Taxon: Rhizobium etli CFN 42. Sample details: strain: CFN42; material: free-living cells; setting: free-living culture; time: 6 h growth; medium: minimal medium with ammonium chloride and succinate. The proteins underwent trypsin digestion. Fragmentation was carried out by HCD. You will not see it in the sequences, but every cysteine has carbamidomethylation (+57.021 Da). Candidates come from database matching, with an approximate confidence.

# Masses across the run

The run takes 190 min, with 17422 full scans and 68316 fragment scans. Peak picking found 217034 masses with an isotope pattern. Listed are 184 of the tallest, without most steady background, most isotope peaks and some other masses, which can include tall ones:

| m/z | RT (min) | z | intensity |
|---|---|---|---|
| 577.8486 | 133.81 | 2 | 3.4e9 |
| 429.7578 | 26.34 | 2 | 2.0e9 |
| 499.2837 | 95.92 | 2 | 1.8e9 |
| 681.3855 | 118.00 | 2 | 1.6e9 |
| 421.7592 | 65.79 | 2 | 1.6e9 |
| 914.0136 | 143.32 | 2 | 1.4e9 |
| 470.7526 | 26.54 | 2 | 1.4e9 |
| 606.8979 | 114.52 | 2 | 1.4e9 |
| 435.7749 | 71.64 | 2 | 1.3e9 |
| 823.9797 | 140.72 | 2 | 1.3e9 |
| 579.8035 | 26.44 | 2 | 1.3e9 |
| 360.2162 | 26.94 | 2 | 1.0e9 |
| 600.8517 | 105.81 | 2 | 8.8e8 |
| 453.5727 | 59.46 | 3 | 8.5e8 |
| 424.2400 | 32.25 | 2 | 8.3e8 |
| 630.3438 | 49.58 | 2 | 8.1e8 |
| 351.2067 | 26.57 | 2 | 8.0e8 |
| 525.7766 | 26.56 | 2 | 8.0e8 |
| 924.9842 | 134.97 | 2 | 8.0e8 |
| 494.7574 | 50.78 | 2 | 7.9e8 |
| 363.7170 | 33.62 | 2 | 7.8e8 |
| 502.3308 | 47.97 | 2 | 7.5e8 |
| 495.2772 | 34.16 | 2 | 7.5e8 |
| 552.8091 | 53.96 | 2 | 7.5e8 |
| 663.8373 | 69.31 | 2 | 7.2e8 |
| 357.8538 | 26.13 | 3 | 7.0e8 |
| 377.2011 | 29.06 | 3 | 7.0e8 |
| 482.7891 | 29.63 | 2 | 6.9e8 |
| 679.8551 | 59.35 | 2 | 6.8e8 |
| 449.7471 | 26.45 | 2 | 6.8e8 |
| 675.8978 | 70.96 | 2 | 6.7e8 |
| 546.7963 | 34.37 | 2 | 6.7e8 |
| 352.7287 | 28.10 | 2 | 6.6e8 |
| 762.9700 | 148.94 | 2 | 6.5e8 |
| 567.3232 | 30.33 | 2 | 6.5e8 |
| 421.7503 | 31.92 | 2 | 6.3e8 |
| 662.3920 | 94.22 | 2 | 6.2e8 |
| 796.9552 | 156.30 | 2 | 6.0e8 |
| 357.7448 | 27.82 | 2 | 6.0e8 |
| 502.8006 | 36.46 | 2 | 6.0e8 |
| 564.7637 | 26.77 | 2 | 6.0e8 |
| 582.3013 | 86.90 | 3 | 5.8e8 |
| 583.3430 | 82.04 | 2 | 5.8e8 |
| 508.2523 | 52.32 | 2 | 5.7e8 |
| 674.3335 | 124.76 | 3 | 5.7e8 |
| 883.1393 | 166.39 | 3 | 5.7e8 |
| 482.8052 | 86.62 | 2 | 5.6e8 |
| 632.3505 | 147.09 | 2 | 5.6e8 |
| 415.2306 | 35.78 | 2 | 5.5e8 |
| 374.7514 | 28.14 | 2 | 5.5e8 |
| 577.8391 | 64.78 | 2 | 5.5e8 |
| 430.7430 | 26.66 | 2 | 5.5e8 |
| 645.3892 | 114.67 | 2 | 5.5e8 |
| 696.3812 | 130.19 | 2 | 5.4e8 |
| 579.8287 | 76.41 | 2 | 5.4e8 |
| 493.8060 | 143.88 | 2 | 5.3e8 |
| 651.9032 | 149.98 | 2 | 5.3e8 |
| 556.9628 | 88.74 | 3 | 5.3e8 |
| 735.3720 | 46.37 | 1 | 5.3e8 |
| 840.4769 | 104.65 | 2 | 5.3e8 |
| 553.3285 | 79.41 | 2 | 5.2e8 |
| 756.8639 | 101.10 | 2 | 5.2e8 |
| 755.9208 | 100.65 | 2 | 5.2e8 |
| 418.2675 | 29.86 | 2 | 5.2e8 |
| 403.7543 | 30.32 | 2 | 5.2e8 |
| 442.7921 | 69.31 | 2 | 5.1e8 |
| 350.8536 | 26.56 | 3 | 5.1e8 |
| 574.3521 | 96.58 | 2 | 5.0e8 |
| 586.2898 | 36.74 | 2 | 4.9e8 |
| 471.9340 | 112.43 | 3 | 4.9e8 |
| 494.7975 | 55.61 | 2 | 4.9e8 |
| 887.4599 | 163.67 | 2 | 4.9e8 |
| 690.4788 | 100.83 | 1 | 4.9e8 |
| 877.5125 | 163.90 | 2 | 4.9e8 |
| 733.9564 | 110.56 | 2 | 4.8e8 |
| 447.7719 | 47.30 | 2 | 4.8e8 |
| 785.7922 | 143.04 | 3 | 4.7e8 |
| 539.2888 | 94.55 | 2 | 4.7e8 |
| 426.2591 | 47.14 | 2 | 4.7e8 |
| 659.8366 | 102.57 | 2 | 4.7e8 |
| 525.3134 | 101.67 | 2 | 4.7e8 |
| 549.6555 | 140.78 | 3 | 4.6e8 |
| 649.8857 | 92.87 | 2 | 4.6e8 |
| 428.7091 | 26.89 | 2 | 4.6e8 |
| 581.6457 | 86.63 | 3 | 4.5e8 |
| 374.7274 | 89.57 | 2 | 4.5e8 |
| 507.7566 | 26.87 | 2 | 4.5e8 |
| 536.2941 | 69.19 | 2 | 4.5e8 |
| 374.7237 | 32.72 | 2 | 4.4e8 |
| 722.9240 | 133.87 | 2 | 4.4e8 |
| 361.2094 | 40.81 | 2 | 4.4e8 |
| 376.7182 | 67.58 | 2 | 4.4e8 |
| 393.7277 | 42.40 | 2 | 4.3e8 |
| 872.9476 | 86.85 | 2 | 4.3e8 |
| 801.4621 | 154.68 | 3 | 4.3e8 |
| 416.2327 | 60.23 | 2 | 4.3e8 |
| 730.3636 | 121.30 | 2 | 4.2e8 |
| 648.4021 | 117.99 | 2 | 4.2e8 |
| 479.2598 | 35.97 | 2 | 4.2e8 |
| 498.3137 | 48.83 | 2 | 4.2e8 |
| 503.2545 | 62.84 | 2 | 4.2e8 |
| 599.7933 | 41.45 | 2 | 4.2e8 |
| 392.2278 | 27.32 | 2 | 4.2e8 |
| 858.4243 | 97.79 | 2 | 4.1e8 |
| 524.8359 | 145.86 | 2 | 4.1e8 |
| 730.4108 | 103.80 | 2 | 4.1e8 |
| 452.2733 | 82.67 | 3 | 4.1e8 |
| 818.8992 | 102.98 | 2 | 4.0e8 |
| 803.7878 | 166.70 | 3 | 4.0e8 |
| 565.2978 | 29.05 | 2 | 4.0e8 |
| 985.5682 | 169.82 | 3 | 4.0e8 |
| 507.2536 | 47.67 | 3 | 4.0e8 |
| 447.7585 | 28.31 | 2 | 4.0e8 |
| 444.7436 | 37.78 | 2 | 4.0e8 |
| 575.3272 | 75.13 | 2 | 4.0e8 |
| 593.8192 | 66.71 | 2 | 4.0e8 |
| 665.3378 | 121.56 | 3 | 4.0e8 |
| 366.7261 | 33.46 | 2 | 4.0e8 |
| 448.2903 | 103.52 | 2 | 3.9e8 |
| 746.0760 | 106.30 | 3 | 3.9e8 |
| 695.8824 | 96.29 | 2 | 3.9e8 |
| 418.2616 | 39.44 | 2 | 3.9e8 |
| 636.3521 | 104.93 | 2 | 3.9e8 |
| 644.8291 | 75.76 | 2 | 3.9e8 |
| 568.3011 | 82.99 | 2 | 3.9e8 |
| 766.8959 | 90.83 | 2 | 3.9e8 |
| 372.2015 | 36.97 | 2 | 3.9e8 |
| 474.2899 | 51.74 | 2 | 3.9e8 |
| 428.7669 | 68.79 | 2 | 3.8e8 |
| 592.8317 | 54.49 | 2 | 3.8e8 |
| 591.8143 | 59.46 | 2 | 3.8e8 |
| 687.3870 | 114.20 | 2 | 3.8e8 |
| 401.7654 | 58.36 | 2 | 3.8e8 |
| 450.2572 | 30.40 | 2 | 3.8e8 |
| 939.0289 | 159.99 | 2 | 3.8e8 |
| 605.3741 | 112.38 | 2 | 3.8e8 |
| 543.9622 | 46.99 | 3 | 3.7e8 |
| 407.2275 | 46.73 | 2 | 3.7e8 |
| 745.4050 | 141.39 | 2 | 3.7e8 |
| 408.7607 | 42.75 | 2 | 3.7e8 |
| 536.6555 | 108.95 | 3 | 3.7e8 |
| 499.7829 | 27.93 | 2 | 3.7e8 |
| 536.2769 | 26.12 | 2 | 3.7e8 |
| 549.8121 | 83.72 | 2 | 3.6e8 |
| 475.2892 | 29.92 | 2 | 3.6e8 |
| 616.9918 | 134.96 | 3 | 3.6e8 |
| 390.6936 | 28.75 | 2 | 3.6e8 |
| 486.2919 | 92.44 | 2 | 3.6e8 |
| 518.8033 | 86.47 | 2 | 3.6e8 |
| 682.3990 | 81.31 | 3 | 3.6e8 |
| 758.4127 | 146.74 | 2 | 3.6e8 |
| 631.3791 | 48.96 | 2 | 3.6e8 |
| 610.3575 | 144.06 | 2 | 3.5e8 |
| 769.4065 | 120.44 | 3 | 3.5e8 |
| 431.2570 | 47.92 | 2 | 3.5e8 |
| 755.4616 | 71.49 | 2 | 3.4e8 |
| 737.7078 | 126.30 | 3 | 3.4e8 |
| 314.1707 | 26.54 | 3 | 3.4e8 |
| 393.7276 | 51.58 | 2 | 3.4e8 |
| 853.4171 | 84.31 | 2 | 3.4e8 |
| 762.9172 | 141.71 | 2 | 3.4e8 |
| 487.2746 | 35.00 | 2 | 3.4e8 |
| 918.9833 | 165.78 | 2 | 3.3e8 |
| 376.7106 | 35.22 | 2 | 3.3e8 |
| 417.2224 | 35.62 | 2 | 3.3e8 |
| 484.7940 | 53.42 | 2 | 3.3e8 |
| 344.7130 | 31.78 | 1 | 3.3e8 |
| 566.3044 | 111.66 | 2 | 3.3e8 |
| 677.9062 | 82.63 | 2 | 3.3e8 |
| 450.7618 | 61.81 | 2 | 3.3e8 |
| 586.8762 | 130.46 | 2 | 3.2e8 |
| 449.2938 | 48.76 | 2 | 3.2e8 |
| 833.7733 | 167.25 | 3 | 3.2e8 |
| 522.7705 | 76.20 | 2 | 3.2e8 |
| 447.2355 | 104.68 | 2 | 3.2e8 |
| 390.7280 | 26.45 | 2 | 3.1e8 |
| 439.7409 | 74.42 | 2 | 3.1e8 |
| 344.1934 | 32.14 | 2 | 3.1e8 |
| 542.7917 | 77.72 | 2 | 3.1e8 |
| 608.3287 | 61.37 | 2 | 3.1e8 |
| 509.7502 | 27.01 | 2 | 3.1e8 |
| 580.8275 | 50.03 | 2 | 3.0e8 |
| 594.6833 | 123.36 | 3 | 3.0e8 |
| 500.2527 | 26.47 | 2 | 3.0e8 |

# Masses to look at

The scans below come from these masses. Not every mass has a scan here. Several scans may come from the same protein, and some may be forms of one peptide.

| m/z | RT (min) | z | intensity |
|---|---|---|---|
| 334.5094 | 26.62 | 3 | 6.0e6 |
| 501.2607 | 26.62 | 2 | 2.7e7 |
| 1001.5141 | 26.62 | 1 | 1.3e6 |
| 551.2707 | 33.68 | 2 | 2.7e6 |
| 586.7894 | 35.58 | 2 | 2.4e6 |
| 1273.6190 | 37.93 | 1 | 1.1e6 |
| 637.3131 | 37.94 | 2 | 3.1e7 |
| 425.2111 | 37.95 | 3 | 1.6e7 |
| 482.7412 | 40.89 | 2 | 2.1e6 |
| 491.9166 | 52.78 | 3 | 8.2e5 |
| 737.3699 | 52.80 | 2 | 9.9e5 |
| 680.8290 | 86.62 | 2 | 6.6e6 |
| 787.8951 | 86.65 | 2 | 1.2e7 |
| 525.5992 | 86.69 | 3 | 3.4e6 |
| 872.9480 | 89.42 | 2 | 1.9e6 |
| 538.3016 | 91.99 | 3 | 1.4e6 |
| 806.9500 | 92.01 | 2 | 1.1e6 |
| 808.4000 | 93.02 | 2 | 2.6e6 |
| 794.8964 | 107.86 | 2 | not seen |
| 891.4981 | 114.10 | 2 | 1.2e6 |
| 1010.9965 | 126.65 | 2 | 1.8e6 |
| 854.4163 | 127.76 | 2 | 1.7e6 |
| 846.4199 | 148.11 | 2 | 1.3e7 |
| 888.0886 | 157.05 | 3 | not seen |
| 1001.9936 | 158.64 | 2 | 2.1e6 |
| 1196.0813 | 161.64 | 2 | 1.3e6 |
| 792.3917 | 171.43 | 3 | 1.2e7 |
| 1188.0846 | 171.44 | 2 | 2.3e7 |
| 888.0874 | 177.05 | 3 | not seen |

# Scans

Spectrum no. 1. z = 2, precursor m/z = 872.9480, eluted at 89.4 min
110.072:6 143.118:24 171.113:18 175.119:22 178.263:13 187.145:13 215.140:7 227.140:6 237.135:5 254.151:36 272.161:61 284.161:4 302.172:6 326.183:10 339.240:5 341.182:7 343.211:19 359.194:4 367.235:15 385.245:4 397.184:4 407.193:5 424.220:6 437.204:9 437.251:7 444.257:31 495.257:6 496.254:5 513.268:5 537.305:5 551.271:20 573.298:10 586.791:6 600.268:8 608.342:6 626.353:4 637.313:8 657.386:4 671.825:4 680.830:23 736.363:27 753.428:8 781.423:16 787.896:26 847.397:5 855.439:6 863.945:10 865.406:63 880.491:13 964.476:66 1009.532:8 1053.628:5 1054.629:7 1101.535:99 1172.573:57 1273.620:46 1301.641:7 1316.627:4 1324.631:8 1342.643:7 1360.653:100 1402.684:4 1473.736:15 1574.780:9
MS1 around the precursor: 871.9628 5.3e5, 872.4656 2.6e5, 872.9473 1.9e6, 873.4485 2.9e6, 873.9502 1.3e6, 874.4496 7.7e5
Interpretation: GITISTAHVEYETPAR (confidence 0.99)
Protein: Elongation factor Tu 1 (tuf1, Q2K9N2) (or a close relative)
Annotation: 110.072 imm H | 143.118 a2 | 171.113 b2 | 175.119 y1 | 187.145 int IT-CO | 215.140 int IT | 237.135 int HV | 254.151 b3-H2O | 272.161 b3 | 284.161 int TIS-H2O | 302.172 int TIS | 326.183 y3-NH3 | 343.211 y3 | 367.235 b4-H2O | 385.245 b4 | 397.184 int STAH | 444.257 y4 | 551.271 y9²⁺ | 573.298 y5 | 626.353 b7-H2O | 637.313 y11²⁺ | 671.825 y12-H2O²⁺ | 680.830 y12²⁺ | 736.363 y6 | 753.428 a8 | 781.423 b8 | 787.896 y14²⁺ | 847.397 y7-H2O | 863.945 p-H2O²⁺ | 865.406 y7 | 880.491 b9 | 964.476 y8 | 1009.532 b10 | 1101.535 y9 | 1273.620 y11 | 1301.641 b12 | 1342.643 y12-H2O | 1360.653 y12 | 1402.684 b13 | 1473.736 y13 | 1574.780 y14

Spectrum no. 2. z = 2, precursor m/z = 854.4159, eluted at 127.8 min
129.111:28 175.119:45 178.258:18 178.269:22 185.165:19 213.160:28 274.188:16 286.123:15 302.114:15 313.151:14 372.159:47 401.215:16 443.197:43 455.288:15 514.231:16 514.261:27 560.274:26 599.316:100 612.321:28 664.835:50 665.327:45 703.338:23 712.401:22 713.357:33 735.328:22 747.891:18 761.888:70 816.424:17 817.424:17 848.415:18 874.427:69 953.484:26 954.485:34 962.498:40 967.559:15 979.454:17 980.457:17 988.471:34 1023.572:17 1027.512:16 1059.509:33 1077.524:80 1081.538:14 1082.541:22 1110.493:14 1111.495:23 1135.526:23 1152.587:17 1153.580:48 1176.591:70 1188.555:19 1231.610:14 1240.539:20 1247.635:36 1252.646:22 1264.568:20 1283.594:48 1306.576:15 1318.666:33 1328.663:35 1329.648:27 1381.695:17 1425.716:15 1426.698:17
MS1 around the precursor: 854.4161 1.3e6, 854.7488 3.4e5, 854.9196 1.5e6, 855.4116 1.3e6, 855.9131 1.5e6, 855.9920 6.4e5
Interpretation: ELM[+15.9949]AAVDSYIPTPER (confidence 0.99)
Protein: Elongation factor Tu 1 (tuf1, Q2K9N2) (or a close relative)
Annotation: 175.119 y1 | 372.159 b3-H2O | 401.215 y3 | 443.197 b4-H2O | 514.231 b5-H2O | 599.316 y5 | 712.401 y6 | 962.498 y8 | 1059.509 y9-H2O | 1077.524 y9 | 1176.591 y10 | 1188.555 b11-H2O | 1247.635 y11 | 1318.666 y12

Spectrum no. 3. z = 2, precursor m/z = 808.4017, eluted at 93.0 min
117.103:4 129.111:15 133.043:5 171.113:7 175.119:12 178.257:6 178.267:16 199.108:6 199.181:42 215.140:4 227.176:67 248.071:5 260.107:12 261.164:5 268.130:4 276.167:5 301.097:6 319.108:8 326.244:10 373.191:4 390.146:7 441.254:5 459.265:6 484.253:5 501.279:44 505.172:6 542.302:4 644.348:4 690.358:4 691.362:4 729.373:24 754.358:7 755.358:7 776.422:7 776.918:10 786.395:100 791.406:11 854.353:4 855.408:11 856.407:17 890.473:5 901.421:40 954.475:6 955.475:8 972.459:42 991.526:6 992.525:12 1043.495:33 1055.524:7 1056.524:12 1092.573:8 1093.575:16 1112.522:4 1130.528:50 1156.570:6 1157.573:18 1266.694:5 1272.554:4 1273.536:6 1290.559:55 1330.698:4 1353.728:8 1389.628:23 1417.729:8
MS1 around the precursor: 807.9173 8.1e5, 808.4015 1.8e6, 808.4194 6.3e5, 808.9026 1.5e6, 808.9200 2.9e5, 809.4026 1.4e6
Interpretation: ILVCSAADGPMPQTR (confidence 0.99)
Protein: Elongation factor Tu 1 (tuf1, Q2K9N2) (or a close relative)
Annotation: 133.043 imm C(cam) | 175.119 y1 | 199.181 a2 | 227.176 b2 | 248.071 int CS | 260.107 int VC | 276.167 y2 | 301.097 int CSA-H2O | 319.108 int CSA | 326.244 b3 | 373.191 int LVC | 390.146 int CSAA | 484.253 y4-NH3 | 501.279 y4 | 644.348 b6 | 729.373 y6 | 786.395 y7 | 901.421 y8 | 972.459 y9 | 1043.495 y10 | 1112.522 y11-H2O | 1130.528 y11 | 1272.554 y12-H2O | 1273.536 y12-NH3 | 1290.559 y12 | 1389.628 y13

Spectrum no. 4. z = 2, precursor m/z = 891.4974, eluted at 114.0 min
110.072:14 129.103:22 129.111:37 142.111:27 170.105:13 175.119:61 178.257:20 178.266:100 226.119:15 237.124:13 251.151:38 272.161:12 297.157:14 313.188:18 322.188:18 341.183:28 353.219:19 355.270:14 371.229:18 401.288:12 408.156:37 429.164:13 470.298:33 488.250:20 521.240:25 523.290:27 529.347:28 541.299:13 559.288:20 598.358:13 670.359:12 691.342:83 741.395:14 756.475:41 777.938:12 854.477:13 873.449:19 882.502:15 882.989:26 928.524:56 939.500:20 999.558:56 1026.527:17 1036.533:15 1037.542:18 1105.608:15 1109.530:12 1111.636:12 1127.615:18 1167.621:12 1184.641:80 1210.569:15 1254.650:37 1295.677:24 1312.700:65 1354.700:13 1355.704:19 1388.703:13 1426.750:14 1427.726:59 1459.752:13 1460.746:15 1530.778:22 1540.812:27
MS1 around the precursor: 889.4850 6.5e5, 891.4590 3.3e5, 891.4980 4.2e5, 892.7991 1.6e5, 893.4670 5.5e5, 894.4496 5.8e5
Interpretation: KLLDQGQAGDNIGALIR (confidence 0.99)
Protein: Elongation factor Tu 1 (tuf1, Q2K9N2) (or a close relative)
Annotation: 175.119 y1 | 355.270 b3 | 401.288 y3 | 470.298 b4 | 529.347 y5 | 598.358 b5 | 756.475 y7 | 854.477 b8 | 882.502 p-H2O²⁺ | 882.989 p-NH3²⁺ | 928.524 y9 | 999.558 y10 | 1026.527 b10 | 1127.615 y11 | 1167.621 y12-NH3 | 1184.641 y12 | 1295.677 y13-NH3 | 1312.700 y13 | 1427.726 y14 | 1540.812 y15

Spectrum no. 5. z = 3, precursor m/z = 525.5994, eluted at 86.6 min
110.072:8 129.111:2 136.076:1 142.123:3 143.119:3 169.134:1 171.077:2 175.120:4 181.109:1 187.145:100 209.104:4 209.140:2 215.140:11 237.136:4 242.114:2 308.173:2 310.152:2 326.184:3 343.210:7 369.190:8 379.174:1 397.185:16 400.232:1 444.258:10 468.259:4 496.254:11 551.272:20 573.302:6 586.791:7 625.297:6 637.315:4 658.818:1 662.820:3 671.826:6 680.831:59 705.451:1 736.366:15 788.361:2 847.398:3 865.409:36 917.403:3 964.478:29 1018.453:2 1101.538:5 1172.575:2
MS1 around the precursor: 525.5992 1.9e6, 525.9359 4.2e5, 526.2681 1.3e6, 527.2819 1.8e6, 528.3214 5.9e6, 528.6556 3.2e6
Relative to scan 1, this peptide measures about 170.11 Da lighter. The peaks in common include scan 1's y5, y6, y7, y8, y9, y9²⁺, y11²⁺ and y12²⁺. Moved by the same mass: that scan's b4 to 215.140 (b2 here).
Interpretation: TISTAHVEYETPAR (confidence 0.99)
Protein: Elongation factor Tu 1 (tuf1, Q2K9N2) (or a close relative)
Annotation: 110.072 imm H | 136.076 imm Y | 175.120 y1 | 181.109 int AH-CO | 187.145 a2 | 209.104 int AH | 209.140 int HV-CO | 215.140 b2 | 237.136 int HV | 308.173 int AHV | 310.152 int TAH | 326.184 y3-NH3 | 343.210 y3 | 397.185 int STAH | 444.258 y4 | 551.272 y9²⁺ | 573.302 y5 | 586.791 y10²⁺ | 637.315 y11²⁺ | 671.826 y12-H2O²⁺ | 680.831 y12²⁺ | 736.366 y6 | 847.398 y7-H2O | 865.409 y7 | 964.478 y8 | 1101.538 y9 | 1172.575 y10

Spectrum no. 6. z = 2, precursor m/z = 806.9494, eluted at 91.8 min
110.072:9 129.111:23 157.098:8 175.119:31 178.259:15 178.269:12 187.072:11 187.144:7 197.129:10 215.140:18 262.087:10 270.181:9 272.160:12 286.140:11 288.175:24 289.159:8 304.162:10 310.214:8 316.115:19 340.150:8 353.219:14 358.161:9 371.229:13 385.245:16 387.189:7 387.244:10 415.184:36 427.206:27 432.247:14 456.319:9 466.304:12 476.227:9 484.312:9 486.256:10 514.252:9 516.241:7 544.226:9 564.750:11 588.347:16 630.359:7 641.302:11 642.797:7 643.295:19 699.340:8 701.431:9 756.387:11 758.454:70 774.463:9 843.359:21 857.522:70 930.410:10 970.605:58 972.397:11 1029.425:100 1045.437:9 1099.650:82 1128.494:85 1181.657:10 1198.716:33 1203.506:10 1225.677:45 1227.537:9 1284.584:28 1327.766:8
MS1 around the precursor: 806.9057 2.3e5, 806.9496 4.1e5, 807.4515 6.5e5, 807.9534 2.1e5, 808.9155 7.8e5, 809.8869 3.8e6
Interpretation: VGEEVEIVGIRPTSK (confidence 0.99)
Protein: Elongation factor Tu 1 (tuf1, Q2K9N2) (or a close relative)
Annotation: 157.098 b2 | 270.181 int IVG | 286.140 b3 | 316.115 int GEE | 340.150 int EEV-H2O | 358.161 int EEV | 387.189 a4 | 415.184 b4 | 432.247 y4 | 486.256 a5 | 514.252 b5 | 588.347 y5 | 643.295 b6 | 701.431 y6 | 756.387 b7 | 758.454 y7 | 857.522 y8 | 970.605 y9 | 1099.650 y10 | 1181.657 b11 | 1198.716 y11 | 1327.766 y12
Probably co-isolated: LTLGVVGESDVDHDR, charge 2, m/z 806.40; its peaks: 175.119 y1 | 215.140 b2 | 385.245 b4 | 427.206 y3 | 484.312 b5 | 641.302 y5 | 843.359 y7 | 972.397 y8 | 1029.425 y9 | 1128.494 y10 | 1284.584 y12

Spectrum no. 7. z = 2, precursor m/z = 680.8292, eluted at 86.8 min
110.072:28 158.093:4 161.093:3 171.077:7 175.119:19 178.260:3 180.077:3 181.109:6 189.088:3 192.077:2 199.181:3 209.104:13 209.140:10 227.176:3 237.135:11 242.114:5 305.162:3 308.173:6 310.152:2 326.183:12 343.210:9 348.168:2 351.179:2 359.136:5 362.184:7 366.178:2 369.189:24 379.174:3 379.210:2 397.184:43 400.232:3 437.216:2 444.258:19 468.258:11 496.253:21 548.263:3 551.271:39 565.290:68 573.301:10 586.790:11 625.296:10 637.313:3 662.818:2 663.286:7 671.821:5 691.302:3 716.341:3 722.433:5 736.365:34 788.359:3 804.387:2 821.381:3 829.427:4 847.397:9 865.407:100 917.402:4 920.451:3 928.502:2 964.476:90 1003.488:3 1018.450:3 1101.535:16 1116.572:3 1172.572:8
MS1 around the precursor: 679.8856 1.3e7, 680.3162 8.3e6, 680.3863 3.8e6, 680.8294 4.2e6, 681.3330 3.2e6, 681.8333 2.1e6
Relative to scan 5, this peptide measures about 214.13 Da lighter. Recurring here: scan 5's y6, y7, y8, y9, y9²⁺, y10, y10²⁺ and y11²⁺.
Interpretation: STAHVEYETPAR (confidence 0.99)
Protein: Elongation factor Tu 1 (tuf1, Q2K9N2) (or a close relative)
Annotation: 110.072 imm H | 158.093 y1-NH3 | 161.093 a2 | 171.077 b2-H2O | 175.119 y1 | 181.109 int AH-CO | 189.088 b2 | 209.104 int AH | 209.140 int HV-CO | 237.135 int HV | 242.114 b3-H2O | 308.173 int AHV | 310.152 int TAH | 326.183 y3-NH3 | 343.210 y3 | 348.168 int HVE-H2O | 366.178 int HVE | 369.189 a4 | 379.174 b4-H2O | 397.184 b4 | 437.216 int AHVE | 444.258 y4 | 468.258 a5 | 496.253 b5 | 551.271 y9²⁺ | 573.301 y5 | 586.790 y10²⁺ | 625.296 b6 | 637.313 y11²⁺ | 671.821 p-H2O²⁺ | 736.365 y6 | 788.359 b7 | 847.397 y7-H2O | 865.407 y7 | 917.402 b8 | 964.476 y8 | 1018.450 b9 | 1101.535 y9 | 1172.572 y10

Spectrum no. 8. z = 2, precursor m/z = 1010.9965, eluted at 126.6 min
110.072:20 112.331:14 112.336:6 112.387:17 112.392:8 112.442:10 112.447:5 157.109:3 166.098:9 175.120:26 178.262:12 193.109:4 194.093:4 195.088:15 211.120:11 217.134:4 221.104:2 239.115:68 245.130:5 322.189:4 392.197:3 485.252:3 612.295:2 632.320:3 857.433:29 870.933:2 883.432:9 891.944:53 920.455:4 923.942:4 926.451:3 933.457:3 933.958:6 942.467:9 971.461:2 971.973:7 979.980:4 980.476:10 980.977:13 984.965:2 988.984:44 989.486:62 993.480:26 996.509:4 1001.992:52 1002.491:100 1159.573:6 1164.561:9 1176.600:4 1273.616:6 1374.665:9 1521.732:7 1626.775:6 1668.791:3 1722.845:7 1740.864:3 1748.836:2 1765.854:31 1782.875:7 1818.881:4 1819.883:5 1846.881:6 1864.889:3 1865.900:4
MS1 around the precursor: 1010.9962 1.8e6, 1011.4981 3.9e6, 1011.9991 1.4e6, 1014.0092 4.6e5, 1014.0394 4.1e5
Interpretation: HTPFFTNYRPQFYFR (confidence 0.99)
Protein: Elongation factor Tu 1 (tuf1, Q2K9N2) (or a close relative)
Annotation: 110.072 imm H | 157.109 y1-H2O | 175.120 y1 | 211.120 a2 | 217.134 int PF-CO | 221.104 b2-H2O | 239.115 b2 | 245.130 int PF | 322.189 y2 | 392.197 int PFF | 485.252 y3 | 612.295 b5-H2O | 632.320 y4 | 857.433 y6 | 883.432 y13-NH3²⁺ | 891.944 y13²⁺ | 923.942 b14²⁺ | 933.457 y14-H2O²⁺ | 933.958 y14-NH3²⁺ | 942.467 y14²⁺ | 996.509 y7-NH3 | 1001.992 p-H2O²⁺ | 1002.491 p-NH3²⁺ | 1159.573 y8-NH3 | 1164.561 b9 | 1176.600 y8 | 1273.616 y9-NH3 | 1374.665 y10-NH3 | 1521.732 y11-NH3 | 1668.791 y12-NH3 | 1765.854 y13-NH3 | 1782.875 y13 | 1818.881 a14 | 1819.883 a14 13C | 1846.881 b14

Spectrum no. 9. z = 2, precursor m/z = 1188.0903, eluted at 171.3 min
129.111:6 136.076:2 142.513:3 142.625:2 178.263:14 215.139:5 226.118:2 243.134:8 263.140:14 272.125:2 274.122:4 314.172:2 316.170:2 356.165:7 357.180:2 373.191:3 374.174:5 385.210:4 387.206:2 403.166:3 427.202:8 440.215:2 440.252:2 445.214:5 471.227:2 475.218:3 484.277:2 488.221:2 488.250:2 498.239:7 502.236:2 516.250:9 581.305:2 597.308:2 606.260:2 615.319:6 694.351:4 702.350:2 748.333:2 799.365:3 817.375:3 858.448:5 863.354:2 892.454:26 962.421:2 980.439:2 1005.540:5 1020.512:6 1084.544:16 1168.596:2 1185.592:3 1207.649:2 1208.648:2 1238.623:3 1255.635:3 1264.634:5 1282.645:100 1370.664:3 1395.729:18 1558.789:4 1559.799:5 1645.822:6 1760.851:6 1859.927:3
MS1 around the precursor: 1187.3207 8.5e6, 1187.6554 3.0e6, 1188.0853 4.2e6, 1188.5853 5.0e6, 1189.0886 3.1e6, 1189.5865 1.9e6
Interpretation: ELMAAVDSYIPTPERPVDQPF (confidence 0.99)
Protein: Elongation factor Tu 1 (tuf1, Q2K9N2) (or a close relative)
Annotation: 136.076 imm Y | 215.139 a2 | 226.118 int QP | 243.134 b2 | 263.140 y2 | 274.122 int MAA | 316.170 int LMA | 356.165 b3-H2O | 357.180 int AAVD | 373.191 int MAAV | 374.174 b3 | 387.206 int LMAA | 427.202 b4-H2O | 440.215 int PVDQ | 445.214 b4 | 498.239 b5-H2O | 516.250 b5 | 581.305 int PTPER | 597.308 b6-H2O | 615.319 b6 | 694.351 int PERPVD | 702.350 y6 | 799.365 b8-H2O | 817.375 b8 | 858.448 y7 | 980.439 b9 | 1084.544 y9 | 1185.592 y10 | 1264.634 y11-H2O | 1282.645 y11 | 1370.664 b13-H2O | 1395.729 y12 | 1558.789 y13 | 1559.799 y13 13C | 1645.822 y14 | 1760.851 y15 | 1859.927 y16

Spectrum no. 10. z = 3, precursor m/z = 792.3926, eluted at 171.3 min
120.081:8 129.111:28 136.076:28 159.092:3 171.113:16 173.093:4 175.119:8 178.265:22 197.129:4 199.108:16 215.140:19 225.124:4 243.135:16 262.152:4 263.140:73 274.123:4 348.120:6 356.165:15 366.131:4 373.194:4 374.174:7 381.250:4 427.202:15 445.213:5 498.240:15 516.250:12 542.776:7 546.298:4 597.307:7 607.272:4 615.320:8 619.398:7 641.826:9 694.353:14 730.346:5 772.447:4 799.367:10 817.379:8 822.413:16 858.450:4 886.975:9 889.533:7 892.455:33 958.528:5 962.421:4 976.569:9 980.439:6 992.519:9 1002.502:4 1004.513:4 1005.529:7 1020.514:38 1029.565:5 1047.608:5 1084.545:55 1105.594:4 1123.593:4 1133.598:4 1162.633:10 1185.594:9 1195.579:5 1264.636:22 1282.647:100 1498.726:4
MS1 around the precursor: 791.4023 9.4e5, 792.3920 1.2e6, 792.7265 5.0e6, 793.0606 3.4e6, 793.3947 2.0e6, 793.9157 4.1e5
The same neutral mass as scan 9, in a different charge state and at about the same time. The peaks in common include scan 9's b6, b8, b9, y2, y7, y9, y10 and y11.
Interpretation: ELMAAVDSYIPTPERPVDQPF (confidence 0.99)
Protein: Elongation factor Tu 1 (tuf1, Q2K9N2) (or a close relative)
Annotation: 120.081 imm F | 136.076 imm Y | 171.113 int AV | 197.129 int PV | 199.108 int PT | 215.140 a2 | 225.124 b2-H2O | 243.135 b2 | 263.140 y2 | 274.123 int MAA | 348.120 int DSY-H2O | 356.165 b3-H2O | 366.131 int DSY | 373.194 int MAAV | 374.174 b3 | 427.202 b4-H2O | 445.213 b4 | 498.240 b5-H2O | 516.250 b5 | 542.776 y9²⁺ | 597.307 b6-H2O | 615.320 b6 | 641.826 y11²⁺ | 694.353 int PERPVD | 730.346 b7 | 799.367 b8-H2O | 817.379 b8 | 858.450 y7 | 980.439 b9 | 1084.545 y9 | 1185.594 y10 | 1264.636 y11-H2O | 1282.647 y11

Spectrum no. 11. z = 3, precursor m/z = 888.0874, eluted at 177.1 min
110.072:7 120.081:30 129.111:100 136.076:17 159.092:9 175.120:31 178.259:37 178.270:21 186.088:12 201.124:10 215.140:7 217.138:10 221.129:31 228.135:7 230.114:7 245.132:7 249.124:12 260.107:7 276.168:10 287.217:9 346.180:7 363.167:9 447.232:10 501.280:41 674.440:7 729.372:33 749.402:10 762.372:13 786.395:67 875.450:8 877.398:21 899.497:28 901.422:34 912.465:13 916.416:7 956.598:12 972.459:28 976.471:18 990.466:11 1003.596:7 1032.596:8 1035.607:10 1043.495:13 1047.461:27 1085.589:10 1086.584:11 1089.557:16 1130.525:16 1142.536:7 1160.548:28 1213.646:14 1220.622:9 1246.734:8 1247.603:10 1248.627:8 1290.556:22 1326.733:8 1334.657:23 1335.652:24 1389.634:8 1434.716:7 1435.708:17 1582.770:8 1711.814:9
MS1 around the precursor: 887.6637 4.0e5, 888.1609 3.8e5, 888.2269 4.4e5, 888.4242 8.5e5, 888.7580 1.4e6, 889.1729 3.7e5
Compared with scan 3, the neutral mass is about 1046.45 Da heavier. The peaks in common include that scan's y6, y7, y8, y9, y10, y11, y12 and y13.
Interpretation: MITGAAQMDGAILVCSAADGPMPQTR (confidence 0.99)
Protein: Elongation factor Tu 1 (tuf1, Q2K9N2) (or a close relative)
Annotation: 175.120 y1 | 217.138 a2 | 230.114 int TGA | 245.132 b2 | 276.168 y2 | 346.180 b3 | 501.280 y4 | 729.372 y6 | 786.395 y7 | 901.422 y8 | 972.459 y9 | 1043.495 y10 | 1047.461 b11 | 1130.525 y11 | 1142.536 b12-H2O | 1160.548 b12 | 1290.556 y12 | 1389.634 y13

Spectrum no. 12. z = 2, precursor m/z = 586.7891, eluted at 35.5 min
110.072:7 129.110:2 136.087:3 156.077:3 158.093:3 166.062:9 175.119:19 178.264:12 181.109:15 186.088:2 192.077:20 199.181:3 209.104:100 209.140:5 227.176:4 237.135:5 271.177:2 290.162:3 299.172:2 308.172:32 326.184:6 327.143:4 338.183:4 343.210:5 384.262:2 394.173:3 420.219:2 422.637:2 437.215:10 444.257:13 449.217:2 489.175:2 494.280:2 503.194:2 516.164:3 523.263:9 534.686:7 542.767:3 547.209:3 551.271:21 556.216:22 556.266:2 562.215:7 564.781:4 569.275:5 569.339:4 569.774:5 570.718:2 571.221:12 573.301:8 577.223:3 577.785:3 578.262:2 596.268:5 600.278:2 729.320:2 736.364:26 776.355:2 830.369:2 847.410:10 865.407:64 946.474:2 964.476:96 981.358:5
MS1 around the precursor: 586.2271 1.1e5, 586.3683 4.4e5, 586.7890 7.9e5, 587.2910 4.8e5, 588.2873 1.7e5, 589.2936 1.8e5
Compared with scan 7, the neutral mass is about 188.08 Da lighter. The peaks in common include that scan's y1, y3, y4, y5, y6, y7, y8 and y9²⁺. Shifted by that mass: that scan's b4 to 209.104 (b2 here), b5 to 308.172 (b3 here), b6 to 437.215 (b4 here), b7 to 600.278 (b5 here), b8 to 729.320 (b6 here).
Interpretation: AHVEYETPAR (confidence 0.99)
Protein: Elongation factor Tu 1 (tuf1, Q2K9N2) (or a close relative)
Annotation: 110.072 imm H | 158.093 y1-NH3 | 175.119 y1 | 181.109 a2 | 209.104 b2 | 209.140 int HV-CO | 237.135 int HV | 290.162 b3-H2O | 308.172 b3 | 326.184 y3-NH3 | 343.210 y3 | 437.215 b4 | 444.257 y4 | 551.271 y9²⁺ | 573.301 y5 | 577.785 p-H2O²⁺ | 600.278 b5 | 729.320 b6 | 736.364 y6 | 830.369 b7 | 865.407 y7 | 946.474 y8-H2O | 964.476 y8

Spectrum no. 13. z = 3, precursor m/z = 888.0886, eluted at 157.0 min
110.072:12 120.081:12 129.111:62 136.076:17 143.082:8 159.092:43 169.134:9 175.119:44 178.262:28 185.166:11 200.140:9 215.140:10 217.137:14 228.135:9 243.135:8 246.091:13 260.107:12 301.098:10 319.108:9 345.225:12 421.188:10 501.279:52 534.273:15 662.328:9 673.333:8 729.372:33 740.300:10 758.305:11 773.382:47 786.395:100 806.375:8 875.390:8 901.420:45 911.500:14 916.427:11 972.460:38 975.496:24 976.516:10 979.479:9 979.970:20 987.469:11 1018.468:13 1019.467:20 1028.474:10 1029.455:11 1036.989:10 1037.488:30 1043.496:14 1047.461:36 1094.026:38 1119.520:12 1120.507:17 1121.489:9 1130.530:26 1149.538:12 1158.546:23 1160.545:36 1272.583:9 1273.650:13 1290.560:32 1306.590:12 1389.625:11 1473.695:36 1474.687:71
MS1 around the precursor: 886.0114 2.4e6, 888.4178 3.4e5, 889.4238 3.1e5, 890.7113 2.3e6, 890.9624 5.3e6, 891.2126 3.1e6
The same precursor as scan 11, but 20 min earlier. Recurring here: that scan's y6, y7, y8, y9, y10, y11, y12 and y13.
Interpretation: MITGAAQMDGAILVCSAADGPMPQTR (confidence 0.99)
Protein: Elongation factor Tu 1 (tuf1, Q2K9N2) (or a close relative)
Annotation: 175.119 y1 | 217.137 a2 | 301.098 int CSA-H2O | 319.108 int CSA | 501.279 y4 | 673.333 b7 | 729.372 y6 | 786.395 y7 | 901.420 y8 | 972.460 y9 | 1019.467 a11 | 1029.455 b11-H2O | 1043.496 y10 | 1047.461 b11 | 1130.530 y11 | 1160.545 b12 | 1290.560 y12 | 1389.625 y13

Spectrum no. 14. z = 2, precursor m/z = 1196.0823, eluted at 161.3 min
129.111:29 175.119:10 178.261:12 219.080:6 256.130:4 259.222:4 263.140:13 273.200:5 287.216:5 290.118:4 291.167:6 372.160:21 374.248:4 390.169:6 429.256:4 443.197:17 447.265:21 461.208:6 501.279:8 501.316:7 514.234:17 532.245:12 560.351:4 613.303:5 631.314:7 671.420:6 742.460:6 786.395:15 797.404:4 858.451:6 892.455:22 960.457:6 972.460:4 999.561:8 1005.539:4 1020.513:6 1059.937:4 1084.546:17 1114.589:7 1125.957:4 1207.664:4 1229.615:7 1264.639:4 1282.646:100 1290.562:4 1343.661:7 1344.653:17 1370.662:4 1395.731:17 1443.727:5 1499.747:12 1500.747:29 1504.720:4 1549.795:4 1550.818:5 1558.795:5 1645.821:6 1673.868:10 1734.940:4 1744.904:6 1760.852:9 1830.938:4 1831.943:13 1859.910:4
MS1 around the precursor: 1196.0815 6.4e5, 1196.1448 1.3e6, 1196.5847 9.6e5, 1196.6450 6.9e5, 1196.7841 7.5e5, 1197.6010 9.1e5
Against scan 9, the neutral mass is about 15.98 Da heavier. Recurring here: that scan's y7, y9, y11, y12, y13, y14, y15 and y16. Shifted by that mass: scan 9's b3 to 390.169, b4 to 461.208, b5 to 532.245, b6 to 631.314.
Interpretation: ELM[+15.9949]AAVDSYIPTPERPVDQPF (confidence 0.99)
Protein: Elongation factor Tu 1 (tuf1, Q2K9N2) (or a close relative)
Annotation: 219.080 int M[+15.9949]A | 263.140 y2 | 290.118 int M[+15.9949]AA | 372.160 b3-H2O | 390.169 b3 | 443.197 b4-H2O | 461.208 b4 | 514.234 b5-H2O | 532.245 b5 | 613.303 b6-H2O | 631.314 b6 | 858.451 y7 | 1084.546 y9 | 1264.639 y11-H2O | 1282.646 y11 | 1395.731 y12 | 1558.795 y13 | 1645.821 y14 | 1760.852 y15 | 1859.910 y16

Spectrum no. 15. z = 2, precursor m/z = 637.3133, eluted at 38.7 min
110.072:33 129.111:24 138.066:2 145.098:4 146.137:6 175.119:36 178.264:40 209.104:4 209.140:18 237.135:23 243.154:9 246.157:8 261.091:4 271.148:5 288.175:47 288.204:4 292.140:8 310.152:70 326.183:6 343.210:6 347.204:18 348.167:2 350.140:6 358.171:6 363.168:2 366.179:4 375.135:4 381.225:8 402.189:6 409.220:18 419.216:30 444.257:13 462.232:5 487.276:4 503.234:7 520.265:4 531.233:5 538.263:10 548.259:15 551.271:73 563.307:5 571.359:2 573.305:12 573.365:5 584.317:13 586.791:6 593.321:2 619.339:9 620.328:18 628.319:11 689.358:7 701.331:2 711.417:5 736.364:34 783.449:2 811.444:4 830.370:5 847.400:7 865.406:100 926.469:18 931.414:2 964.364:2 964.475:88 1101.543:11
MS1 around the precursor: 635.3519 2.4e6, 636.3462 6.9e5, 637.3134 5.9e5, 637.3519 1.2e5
Relative to scan 7, the neutral mass is about 87.03 Da lighter. The peaks in common include scan 7's y4, y5, y6, y7, y8, y9, y9²⁺ and y10²⁺. Moved by the same mass: that scan's b4 to 310.152 (b3 here), b5 to 409.220 (b4 here), b6 to 538.263 (b5 here), b7 to 701.331 (b6 here), b8 to 830.370 (b7 here).
Interpretation: TAHVEYETPAR (confidence 0.99)
Protein: Elongation factor Tu 1 (tuf1, Q2K9N2) (or a close relative)
Annotation: 110.072 imm H | 145.098 a2 | 175.119 y1 | 209.104 int AH | 209.140 int HV-CO | 237.135 int HV | 246.157 y2 | 292.140 b3-H2O | 310.152 b3 | 326.183 y3-NH3 | 343.210 y3 | 348.167 int HVE-H2O | 366.179 int HVE | 381.225 a4 | 409.220 b4 | 444.257 y4 | 538.263 b5 | 551.271 y9²⁺ | 573.305 y5 | 586.791 y10²⁺ | 701.331 b6 | 736.364 y6 | 830.370 b7 | 847.400 y7-H2O | 865.406 y7 | 931.414 b8 | 964.475 y8 | 1101.543 y9

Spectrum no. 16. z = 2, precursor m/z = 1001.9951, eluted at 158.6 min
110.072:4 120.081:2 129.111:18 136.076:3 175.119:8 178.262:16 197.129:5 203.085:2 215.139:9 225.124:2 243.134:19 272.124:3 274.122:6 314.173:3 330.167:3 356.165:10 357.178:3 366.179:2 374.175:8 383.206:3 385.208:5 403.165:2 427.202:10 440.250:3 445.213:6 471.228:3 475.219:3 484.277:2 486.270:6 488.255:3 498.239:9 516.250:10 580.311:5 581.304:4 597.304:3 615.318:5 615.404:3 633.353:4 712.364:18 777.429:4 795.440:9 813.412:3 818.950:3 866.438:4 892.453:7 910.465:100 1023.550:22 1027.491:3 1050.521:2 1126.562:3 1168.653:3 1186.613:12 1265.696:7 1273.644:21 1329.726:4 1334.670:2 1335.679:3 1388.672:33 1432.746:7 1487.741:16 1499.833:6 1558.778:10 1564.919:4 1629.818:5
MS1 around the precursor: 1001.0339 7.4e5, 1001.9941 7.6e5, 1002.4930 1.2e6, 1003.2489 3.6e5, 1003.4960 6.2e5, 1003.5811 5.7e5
Compared with scan 10, the neutral mass is about 372.18 Da lighter. Recurring here: that scan's b2, b3, b4, b5 and b6. Moved by the same mass: that scan's y7 to 486.270 (y4 here), y9 to 712.364 (y6 here), y10 to 813.412 (y7 here), y11 to 910.465 (y8 here).
Interpretation: ELMAAVDSYIPTPERPVD (confidence 0.99)
Protein: Elongation factor Tu 1 (tuf1, Q2K9N2) (or a close relative)
Annotation: 136.076 imm Y | 197.129 int PV | 203.085 int MA | 215.139 a2 | 225.124 b2-H2O | 243.134 b2 | 274.122 int MAA | 330.167 y3 | 356.165 b3-H2O | 357.178 int AAVD | 374.175 b3 | 383.206 int PER | 427.202 b4-H2O | 445.213 b4 | 486.270 y4 | 488.255 a5 | 498.239 b5-H2O | 516.250 b5 | 581.304 int PTPER | 597.304 b6-H2O | 615.318 b6 | 712.364 y6 | 813.412 y7 | 892.453 y8-H2O | 910.465 y8 | 1023.550 y9 | 1186.613 y10 | 1273.644 y11 | 1388.672 b13 | 1487.741 y13 | 1558.778 y14 | 1629.818 y15

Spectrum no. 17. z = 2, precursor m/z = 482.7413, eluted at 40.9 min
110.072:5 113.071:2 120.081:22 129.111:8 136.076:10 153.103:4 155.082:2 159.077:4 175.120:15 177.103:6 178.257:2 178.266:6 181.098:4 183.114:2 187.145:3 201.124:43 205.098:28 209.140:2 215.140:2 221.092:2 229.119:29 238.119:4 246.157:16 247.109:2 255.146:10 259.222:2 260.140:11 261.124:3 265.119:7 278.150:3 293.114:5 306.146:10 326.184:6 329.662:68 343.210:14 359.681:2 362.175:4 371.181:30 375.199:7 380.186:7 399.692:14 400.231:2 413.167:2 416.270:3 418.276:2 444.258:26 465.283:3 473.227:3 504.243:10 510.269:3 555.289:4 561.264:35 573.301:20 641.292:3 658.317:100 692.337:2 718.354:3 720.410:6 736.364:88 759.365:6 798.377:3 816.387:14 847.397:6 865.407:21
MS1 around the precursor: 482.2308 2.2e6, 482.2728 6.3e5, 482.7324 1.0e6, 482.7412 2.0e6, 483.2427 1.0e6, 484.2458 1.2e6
Relative to scan 12, the neutral mass is about 208.10 Da lighter. Recurring here: scan 12's y1, y3, y4, y5, y6 and y7. Moved by the same mass: that scan's b4 to 229.119 (b2 here).
Interpretation: VEYETPAR (confidence 0.99)
Protein: Elongation factor Tu 1 (tuf1, Q2K9N2) (or a close relative)
Annotation: 136.076 imm Y | 175.120 y1 | 201.124 a2 | 229.119 b2 | 246.157 y2 | 278.150 y5-H2O²⁺ | 326.184 y3-NH3 | 343.210 y3 | 359.681 y6-H2O²⁺ | 444.258 y4 | 555.289 y5-H2O | 573.301 y5 | 718.354 y6-H2O | 736.364 y6 | 847.397 y7-H2O | 865.407 y7

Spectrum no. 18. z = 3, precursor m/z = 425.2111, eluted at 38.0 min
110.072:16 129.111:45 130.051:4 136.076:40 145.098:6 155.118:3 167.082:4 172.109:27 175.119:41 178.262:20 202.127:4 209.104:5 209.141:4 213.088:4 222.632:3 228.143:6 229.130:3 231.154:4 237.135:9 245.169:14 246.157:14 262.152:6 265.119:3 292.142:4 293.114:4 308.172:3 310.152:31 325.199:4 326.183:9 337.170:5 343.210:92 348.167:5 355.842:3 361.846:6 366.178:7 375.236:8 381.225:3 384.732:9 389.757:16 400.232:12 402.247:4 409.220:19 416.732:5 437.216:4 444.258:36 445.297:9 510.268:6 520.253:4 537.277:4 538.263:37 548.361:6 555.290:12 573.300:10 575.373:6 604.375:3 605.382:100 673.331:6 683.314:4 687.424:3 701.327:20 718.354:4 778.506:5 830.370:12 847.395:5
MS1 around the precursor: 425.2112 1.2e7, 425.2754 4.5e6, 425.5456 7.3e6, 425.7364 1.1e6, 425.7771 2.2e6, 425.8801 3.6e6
The same neutral mass as scan 15, in a different charge state. Shared peaks include that scan's b5, b6, b7, y1, y2, y3, y4 and y5.
Interpretation: TAHVEYETPAR (confidence 0.99)
Protein: Elongation factor Tu 1 (tuf1, Q2K9N2) (or a close relative)
Annotation: 110.072 imm H | 136.076 imm Y | 145.098 a2 | 172.109 y3²⁺ | 175.119 y1 | 209.104 int AH | 209.141 int HV-CO | 222.632 y4²⁺ | 229.130 y2-NH3 | 237.135 int HV | 246.157 y2 | 265.119 int EY-CO | 292.142 b3-H2O | 293.114 int EY | 308.172 int AHV | 310.152 b3 | 325.199 y3-H2O | 326.183 y3-NH3 | 343.210 y3 | 348.167 int HVE-H2O | 366.178 int HVE | 381.225 a4 | 409.220 b4 | 437.216 int AHVE | 444.258 y4 | 510.268 a5 | 520.253 b5-H2O | 538.263 b5 | 555.290 y5-H2O | 573.300 y5 | 673.331 a6 | 683.314 b6-H2O | 701.327 b6 | 718.354 y6-H2O | 830.370 b7 | 847.395 y7-H2O

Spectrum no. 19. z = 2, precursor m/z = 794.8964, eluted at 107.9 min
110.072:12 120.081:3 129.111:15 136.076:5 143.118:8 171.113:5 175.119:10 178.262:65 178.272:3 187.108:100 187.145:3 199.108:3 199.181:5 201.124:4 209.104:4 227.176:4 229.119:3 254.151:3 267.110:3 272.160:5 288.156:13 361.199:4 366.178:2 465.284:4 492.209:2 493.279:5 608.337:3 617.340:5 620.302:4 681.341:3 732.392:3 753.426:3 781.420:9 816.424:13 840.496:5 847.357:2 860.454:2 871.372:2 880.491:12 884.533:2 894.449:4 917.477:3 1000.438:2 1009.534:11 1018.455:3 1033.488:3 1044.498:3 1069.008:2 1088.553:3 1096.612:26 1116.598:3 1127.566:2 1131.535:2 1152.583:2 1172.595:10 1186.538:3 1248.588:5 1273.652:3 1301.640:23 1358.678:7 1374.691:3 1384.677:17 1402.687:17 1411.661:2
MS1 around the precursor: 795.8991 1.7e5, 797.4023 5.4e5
Relative to scan 1, the neutral mass is about 156.10 Da lighter. Shared peaks include scan 1's b2, b3, b8, b9, b10, b12 and b13. Shifted by that mass: that scan's y3 to 187.108 (y2 here), y4 to 288.156 (y3 here).
Interpretation: GITISTAHVEYETPA (confidence 0.99)
Protein: Elongation factor Tu 1 (tuf1, Q2K9N2) (or a close relative)
Annotation: 110.072 imm H | 136.076 imm Y | 143.118 a2 | 171.113 b2 | 187.108 y2 | 199.108 int TP | 201.124 int IS | 209.104 int AH | 229.119 int VE | 254.151 b3-H2O | 272.160 b3 | 288.156 y3 | 366.178 int HVE | 753.426 a8 | 781.420 b8 | 880.491 b9 | 1009.534 b10 | 1172.595 b11 | 1186.538 y11-H2O | 1273.652 a12 | 1301.640 b12 | 1374.691 a13 | 1384.677 b13-H2O | 1402.687 b13

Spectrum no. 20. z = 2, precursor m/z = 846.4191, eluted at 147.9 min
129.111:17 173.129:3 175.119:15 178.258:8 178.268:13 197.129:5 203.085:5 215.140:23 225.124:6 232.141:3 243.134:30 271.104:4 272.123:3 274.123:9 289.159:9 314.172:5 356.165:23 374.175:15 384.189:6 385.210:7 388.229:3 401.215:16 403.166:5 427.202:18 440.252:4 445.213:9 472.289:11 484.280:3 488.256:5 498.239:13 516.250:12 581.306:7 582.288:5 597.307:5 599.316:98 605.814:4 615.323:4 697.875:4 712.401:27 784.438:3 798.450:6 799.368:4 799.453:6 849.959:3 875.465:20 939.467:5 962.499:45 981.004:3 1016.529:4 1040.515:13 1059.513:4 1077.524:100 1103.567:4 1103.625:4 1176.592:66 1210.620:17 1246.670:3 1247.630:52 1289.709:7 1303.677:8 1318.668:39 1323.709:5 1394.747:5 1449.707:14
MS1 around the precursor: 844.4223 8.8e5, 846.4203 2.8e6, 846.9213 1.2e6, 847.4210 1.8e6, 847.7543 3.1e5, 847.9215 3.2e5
Relative to scan 2, this peptide measures about 15.99 Da lighter. Shared peaks include that scan's y3, y5, y6, y8, y9, y10, y11 and y12.
Interpretation: ELMAAVDSYIPTPER (confidence 0.99)
Protein: Elongation factor Tu 1 (tuf1, Q2K9N2) (or a close relative)
Annotation: 175.119 y1 | 203.085 int MA | 215.140 a2 | 225.124 b2-H2O | 243.134 b2 | 274.123 int MAA | 356.165 b3-H2O | 374.175 b3 | 384.189 y3-NH3 | 401.215 y3 | 427.202 b4-H2O | 445.213 b4 | 488.256 a5 | 498.239 b5-H2O | 516.250 b5 | 581.306 y5-H2O | 582.288 y5-NH3 | 597.307 b6-H2O | 599.316 y5 | 615.323 b6 | 712.401 y6 | 799.368 b8-H2O | 875.465 y7 | 962.499 y8 | 1059.513 y9-H2O | 1077.524 y9 | 1176.592 y10 | 1247.630 y11 | 1318.668 y12 | 1449.707 y13

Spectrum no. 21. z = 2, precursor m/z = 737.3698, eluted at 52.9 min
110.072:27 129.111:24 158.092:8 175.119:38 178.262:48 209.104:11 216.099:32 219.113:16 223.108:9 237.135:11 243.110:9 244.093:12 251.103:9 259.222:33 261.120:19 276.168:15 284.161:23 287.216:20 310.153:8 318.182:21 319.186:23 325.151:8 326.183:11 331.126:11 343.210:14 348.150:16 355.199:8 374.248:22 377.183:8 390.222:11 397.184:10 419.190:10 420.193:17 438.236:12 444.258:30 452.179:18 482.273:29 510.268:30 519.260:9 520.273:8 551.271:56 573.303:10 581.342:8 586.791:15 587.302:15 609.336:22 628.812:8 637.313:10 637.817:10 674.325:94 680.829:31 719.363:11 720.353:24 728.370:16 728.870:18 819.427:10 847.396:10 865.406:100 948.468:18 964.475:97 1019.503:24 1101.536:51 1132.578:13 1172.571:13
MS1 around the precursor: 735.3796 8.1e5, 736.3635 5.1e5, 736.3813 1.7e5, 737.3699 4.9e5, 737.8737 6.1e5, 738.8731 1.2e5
Against scan 5, the neutral mass is about 101.05 Da lighter. Recurring here: that scan's y7, y8, y9, y9²⁺, y10, y10²⁺, y11²⁺ and y12²⁺.
Interpretation: ISTAHVEYETPAR (confidence 0.99)
Protein: Elongation factor Tu 1 (tuf1, Q2K9N2) (or a close relative)
Annotation: 110.072 imm H | 158.092 y1-NH3 | 175.119 y1 | 209.104 int AH | 237.135 int HV | 284.161 b3-H2O | 310.153 int TAH | 326.183 y3-NH3 | 343.210 y3 | 355.199 b4-H2O | 397.184 int STAH | 444.258 y4 | 482.273 a5 | 510.268 b5 | 551.271 y9²⁺ | 573.303 y5 | 581.342 a6 | 586.791 y10²⁺ | 609.336 b6 | 637.313 y11²⁺ | 637.817 y11²⁺ 13C | 680.829 y12²⁺ | 728.370 p-H2O²⁺ | 728.870 p-H2O²⁺ 13C | 847.396 y7-H2O | 865.406 y7 | 964.475 y8 | 1101.536 y9 | 1172.571 y10

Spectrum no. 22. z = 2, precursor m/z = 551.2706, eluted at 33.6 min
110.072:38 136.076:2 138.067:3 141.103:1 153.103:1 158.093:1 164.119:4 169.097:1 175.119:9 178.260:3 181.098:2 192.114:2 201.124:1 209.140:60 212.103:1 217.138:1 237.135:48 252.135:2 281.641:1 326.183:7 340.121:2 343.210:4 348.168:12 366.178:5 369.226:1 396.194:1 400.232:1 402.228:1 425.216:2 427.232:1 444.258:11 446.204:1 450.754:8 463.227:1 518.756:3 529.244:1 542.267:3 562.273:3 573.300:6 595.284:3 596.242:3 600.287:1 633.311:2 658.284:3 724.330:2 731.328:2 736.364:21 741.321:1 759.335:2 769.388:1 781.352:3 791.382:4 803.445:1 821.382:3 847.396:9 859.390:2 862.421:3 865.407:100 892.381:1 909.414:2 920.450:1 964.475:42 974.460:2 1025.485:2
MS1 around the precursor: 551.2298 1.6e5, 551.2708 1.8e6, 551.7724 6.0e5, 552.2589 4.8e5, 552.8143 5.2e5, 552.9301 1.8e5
Compared with scan 12, the neutral mass is about 71.04 Da lighter. The peaks in common include that scan's y1, y3, y4, y5, y6, y7 and y8. Shifted by that mass: that scan's b3 to 237.135 (b2 here), b4 to 366.178 (b3 here), b5 to 529.244 (b4 here), b6 to 658.284 (b5 here), b7 to 759.335 (b6 here).
Interpretation: HVEYETPAR (confidence 0.99)
Protein: Elongation factor Tu 1 (tuf1, Q2K9N2) (or a close relative)
Annotation: 110.072 imm H | 136.076 imm Y | 141.103 int PA-CO | 158.093 y1-NH3 | 169.097 int PA | 175.119 y1 | 209.140 a2 | 237.135 b2 | 326.183 y3-NH3 | 343.210 y3 | 348.168 b3-H2O | 366.178 b3 | 427.232 y4-NH3 | 444.258 y4 | 529.244 b4 | 542.267 p-H2O²⁺ | 573.300 y5 | 658.284 b5 | 736.364 y6 | 741.321 b6-H2O | 759.335 b6 | 847.396 y7-H2O | 865.407 y7 | 909.414 b8-H2O | 964.475 y8

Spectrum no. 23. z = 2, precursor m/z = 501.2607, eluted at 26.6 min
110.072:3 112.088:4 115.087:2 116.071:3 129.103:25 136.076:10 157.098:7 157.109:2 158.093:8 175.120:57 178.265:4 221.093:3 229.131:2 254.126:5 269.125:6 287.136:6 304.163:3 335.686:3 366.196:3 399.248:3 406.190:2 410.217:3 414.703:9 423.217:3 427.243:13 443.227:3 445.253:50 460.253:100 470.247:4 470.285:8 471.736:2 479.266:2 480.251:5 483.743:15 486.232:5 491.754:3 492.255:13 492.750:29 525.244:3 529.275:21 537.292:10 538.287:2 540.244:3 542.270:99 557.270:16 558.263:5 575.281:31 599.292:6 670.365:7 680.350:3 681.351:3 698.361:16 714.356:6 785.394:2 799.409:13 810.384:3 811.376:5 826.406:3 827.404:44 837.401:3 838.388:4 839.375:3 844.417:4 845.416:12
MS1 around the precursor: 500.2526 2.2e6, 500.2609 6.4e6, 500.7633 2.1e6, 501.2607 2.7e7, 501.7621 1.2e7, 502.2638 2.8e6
Interpretation: GVNRDGVER (confidence 0.99)
Protein: Elongation factor Tu 1 (tuf1, Q2K9N2) (or a close relative)
Annotation: 112.088 imm R-NH3 | 129.103 a2 | 157.098 b2 | 157.109 y1-H2O | 158.093 y1-NH3 | 175.120 y1 | 287.136 y2-NH3 | 304.163 y2 | 366.196 y6²⁺ | 399.248 a4 | 410.217 b4-NH3 | 414.703 y7-NH3²⁺ | 423.217 y7²⁺ | 427.243 b4 | 443.227 y4-NH3 | 460.253 y4 | 492.255 p-H2O²⁺ | 492.750 p-NH3²⁺ | 525.244 b5-NH3 | 542.270 b5 | 557.270 y5-H2O | 575.281 y5 | 599.292 b6 | 670.365 a7 | 680.350 b7-H2O | 698.361 b7 | 714.356 y6-NH3 | 799.409 a8 | 810.384 b8-NH3 | 827.404 b8

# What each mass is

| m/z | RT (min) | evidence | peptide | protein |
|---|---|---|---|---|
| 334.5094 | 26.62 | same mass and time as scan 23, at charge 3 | GVNRDGVER | tuf1 (or a close relative) |
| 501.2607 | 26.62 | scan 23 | GVNRDGVER | tuf1 (or a close relative) |
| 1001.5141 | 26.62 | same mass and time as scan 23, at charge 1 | GVNRDGVER | tuf1 (or a close relative) |
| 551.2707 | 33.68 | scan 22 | HVEYETPAR | tuf1 (or a close relative) |
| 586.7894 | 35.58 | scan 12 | AHVEYETPAR | tuf1 (or a close relative) |
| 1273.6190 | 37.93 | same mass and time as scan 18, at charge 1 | TAHVEYETPAR | tuf1 (or a close relative) |
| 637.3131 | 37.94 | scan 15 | TAHVEYETPAR | tuf1 (or a close relative) |
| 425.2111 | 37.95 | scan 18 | TAHVEYETPAR | tuf1 (or a close relative) |
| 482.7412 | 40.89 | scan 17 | VEYETPAR | tuf1 (or a close relative) |
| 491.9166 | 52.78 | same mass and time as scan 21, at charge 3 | ISTAHVEYETPAR | tuf1 (or a close relative) |
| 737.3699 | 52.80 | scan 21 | ISTAHVEYETPAR | tuf1 (or a close relative) |
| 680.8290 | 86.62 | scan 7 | STAHVEYETPAR | tuf1 (or a close relative) |
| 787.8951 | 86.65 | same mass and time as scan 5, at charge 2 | TISTAHVEYETPAR | tuf1 (or a close relative) |
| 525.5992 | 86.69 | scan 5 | TISTAHVEYETPAR | tuf1 (or a close relative) |
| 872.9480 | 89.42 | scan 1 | GITISTAHVEYETPAR | tuf1 (or a close relative) |
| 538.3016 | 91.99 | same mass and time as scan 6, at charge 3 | VGEEVEIVGIRPTSK | tuf1 (or a close relative) |
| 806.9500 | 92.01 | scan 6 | VGEEVEIVGIRPTSK | tuf1 (or a close relative) |
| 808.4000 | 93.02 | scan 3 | ILVCSAADGPMPQTR | tuf1 (or a close relative) |
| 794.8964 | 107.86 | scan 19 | GITISTAHVEYETPA | tuf1 (or a close relative) |
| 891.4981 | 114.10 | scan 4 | KLLDQGQAGDNIGALIR | tuf1 (or a close relative) |
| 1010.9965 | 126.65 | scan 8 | HTPFFTNYRPQFYFR | tuf1 (or a close relative) |
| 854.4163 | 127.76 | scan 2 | ELM[+15.9949]AAVDSYIPTPER | tuf1 (or a close relative) |
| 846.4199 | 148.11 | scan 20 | ELMAAVDSYIPTPER | tuf1 (or a close relative) |
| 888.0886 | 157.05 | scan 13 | MITGAAQMDGAILVCSAADGPMPQTR | tuf1 (or a close relative) |
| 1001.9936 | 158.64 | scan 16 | ELMAAVDSYIPTPERPVD | tuf1 (or a close relative) |
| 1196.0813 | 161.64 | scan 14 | ELM[+15.9949]AAVDSYIPTPERPVDQPF | tuf1 (or a close relative) |
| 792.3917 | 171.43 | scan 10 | ELMAAVDSYIPTPERPVDQPF | tuf1 (or a close relative) |
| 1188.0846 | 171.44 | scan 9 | ELMAAVDSYIPTPERPVDQPF | tuf1 (or a close relative) |
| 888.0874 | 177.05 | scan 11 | MITGAAQMDGAILVCSAADGPMPQTR | tuf1 (or a close relative) |

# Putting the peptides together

- Scans 1, 2, 3, 4, 5, 6, 7, 8, 9, 10, 11, 12, 13, 14, 15, 16, 17, 18, 19, 20, 21, 22 and 23: 18 peptides of Elongation factor Tu 1 (tuf1, Q2K9N2). These scans cover residues 55-70, 87-112, 188-208, 236-250, 261-286 and 317-331 of its 391 residues. Each could also come from a close relative.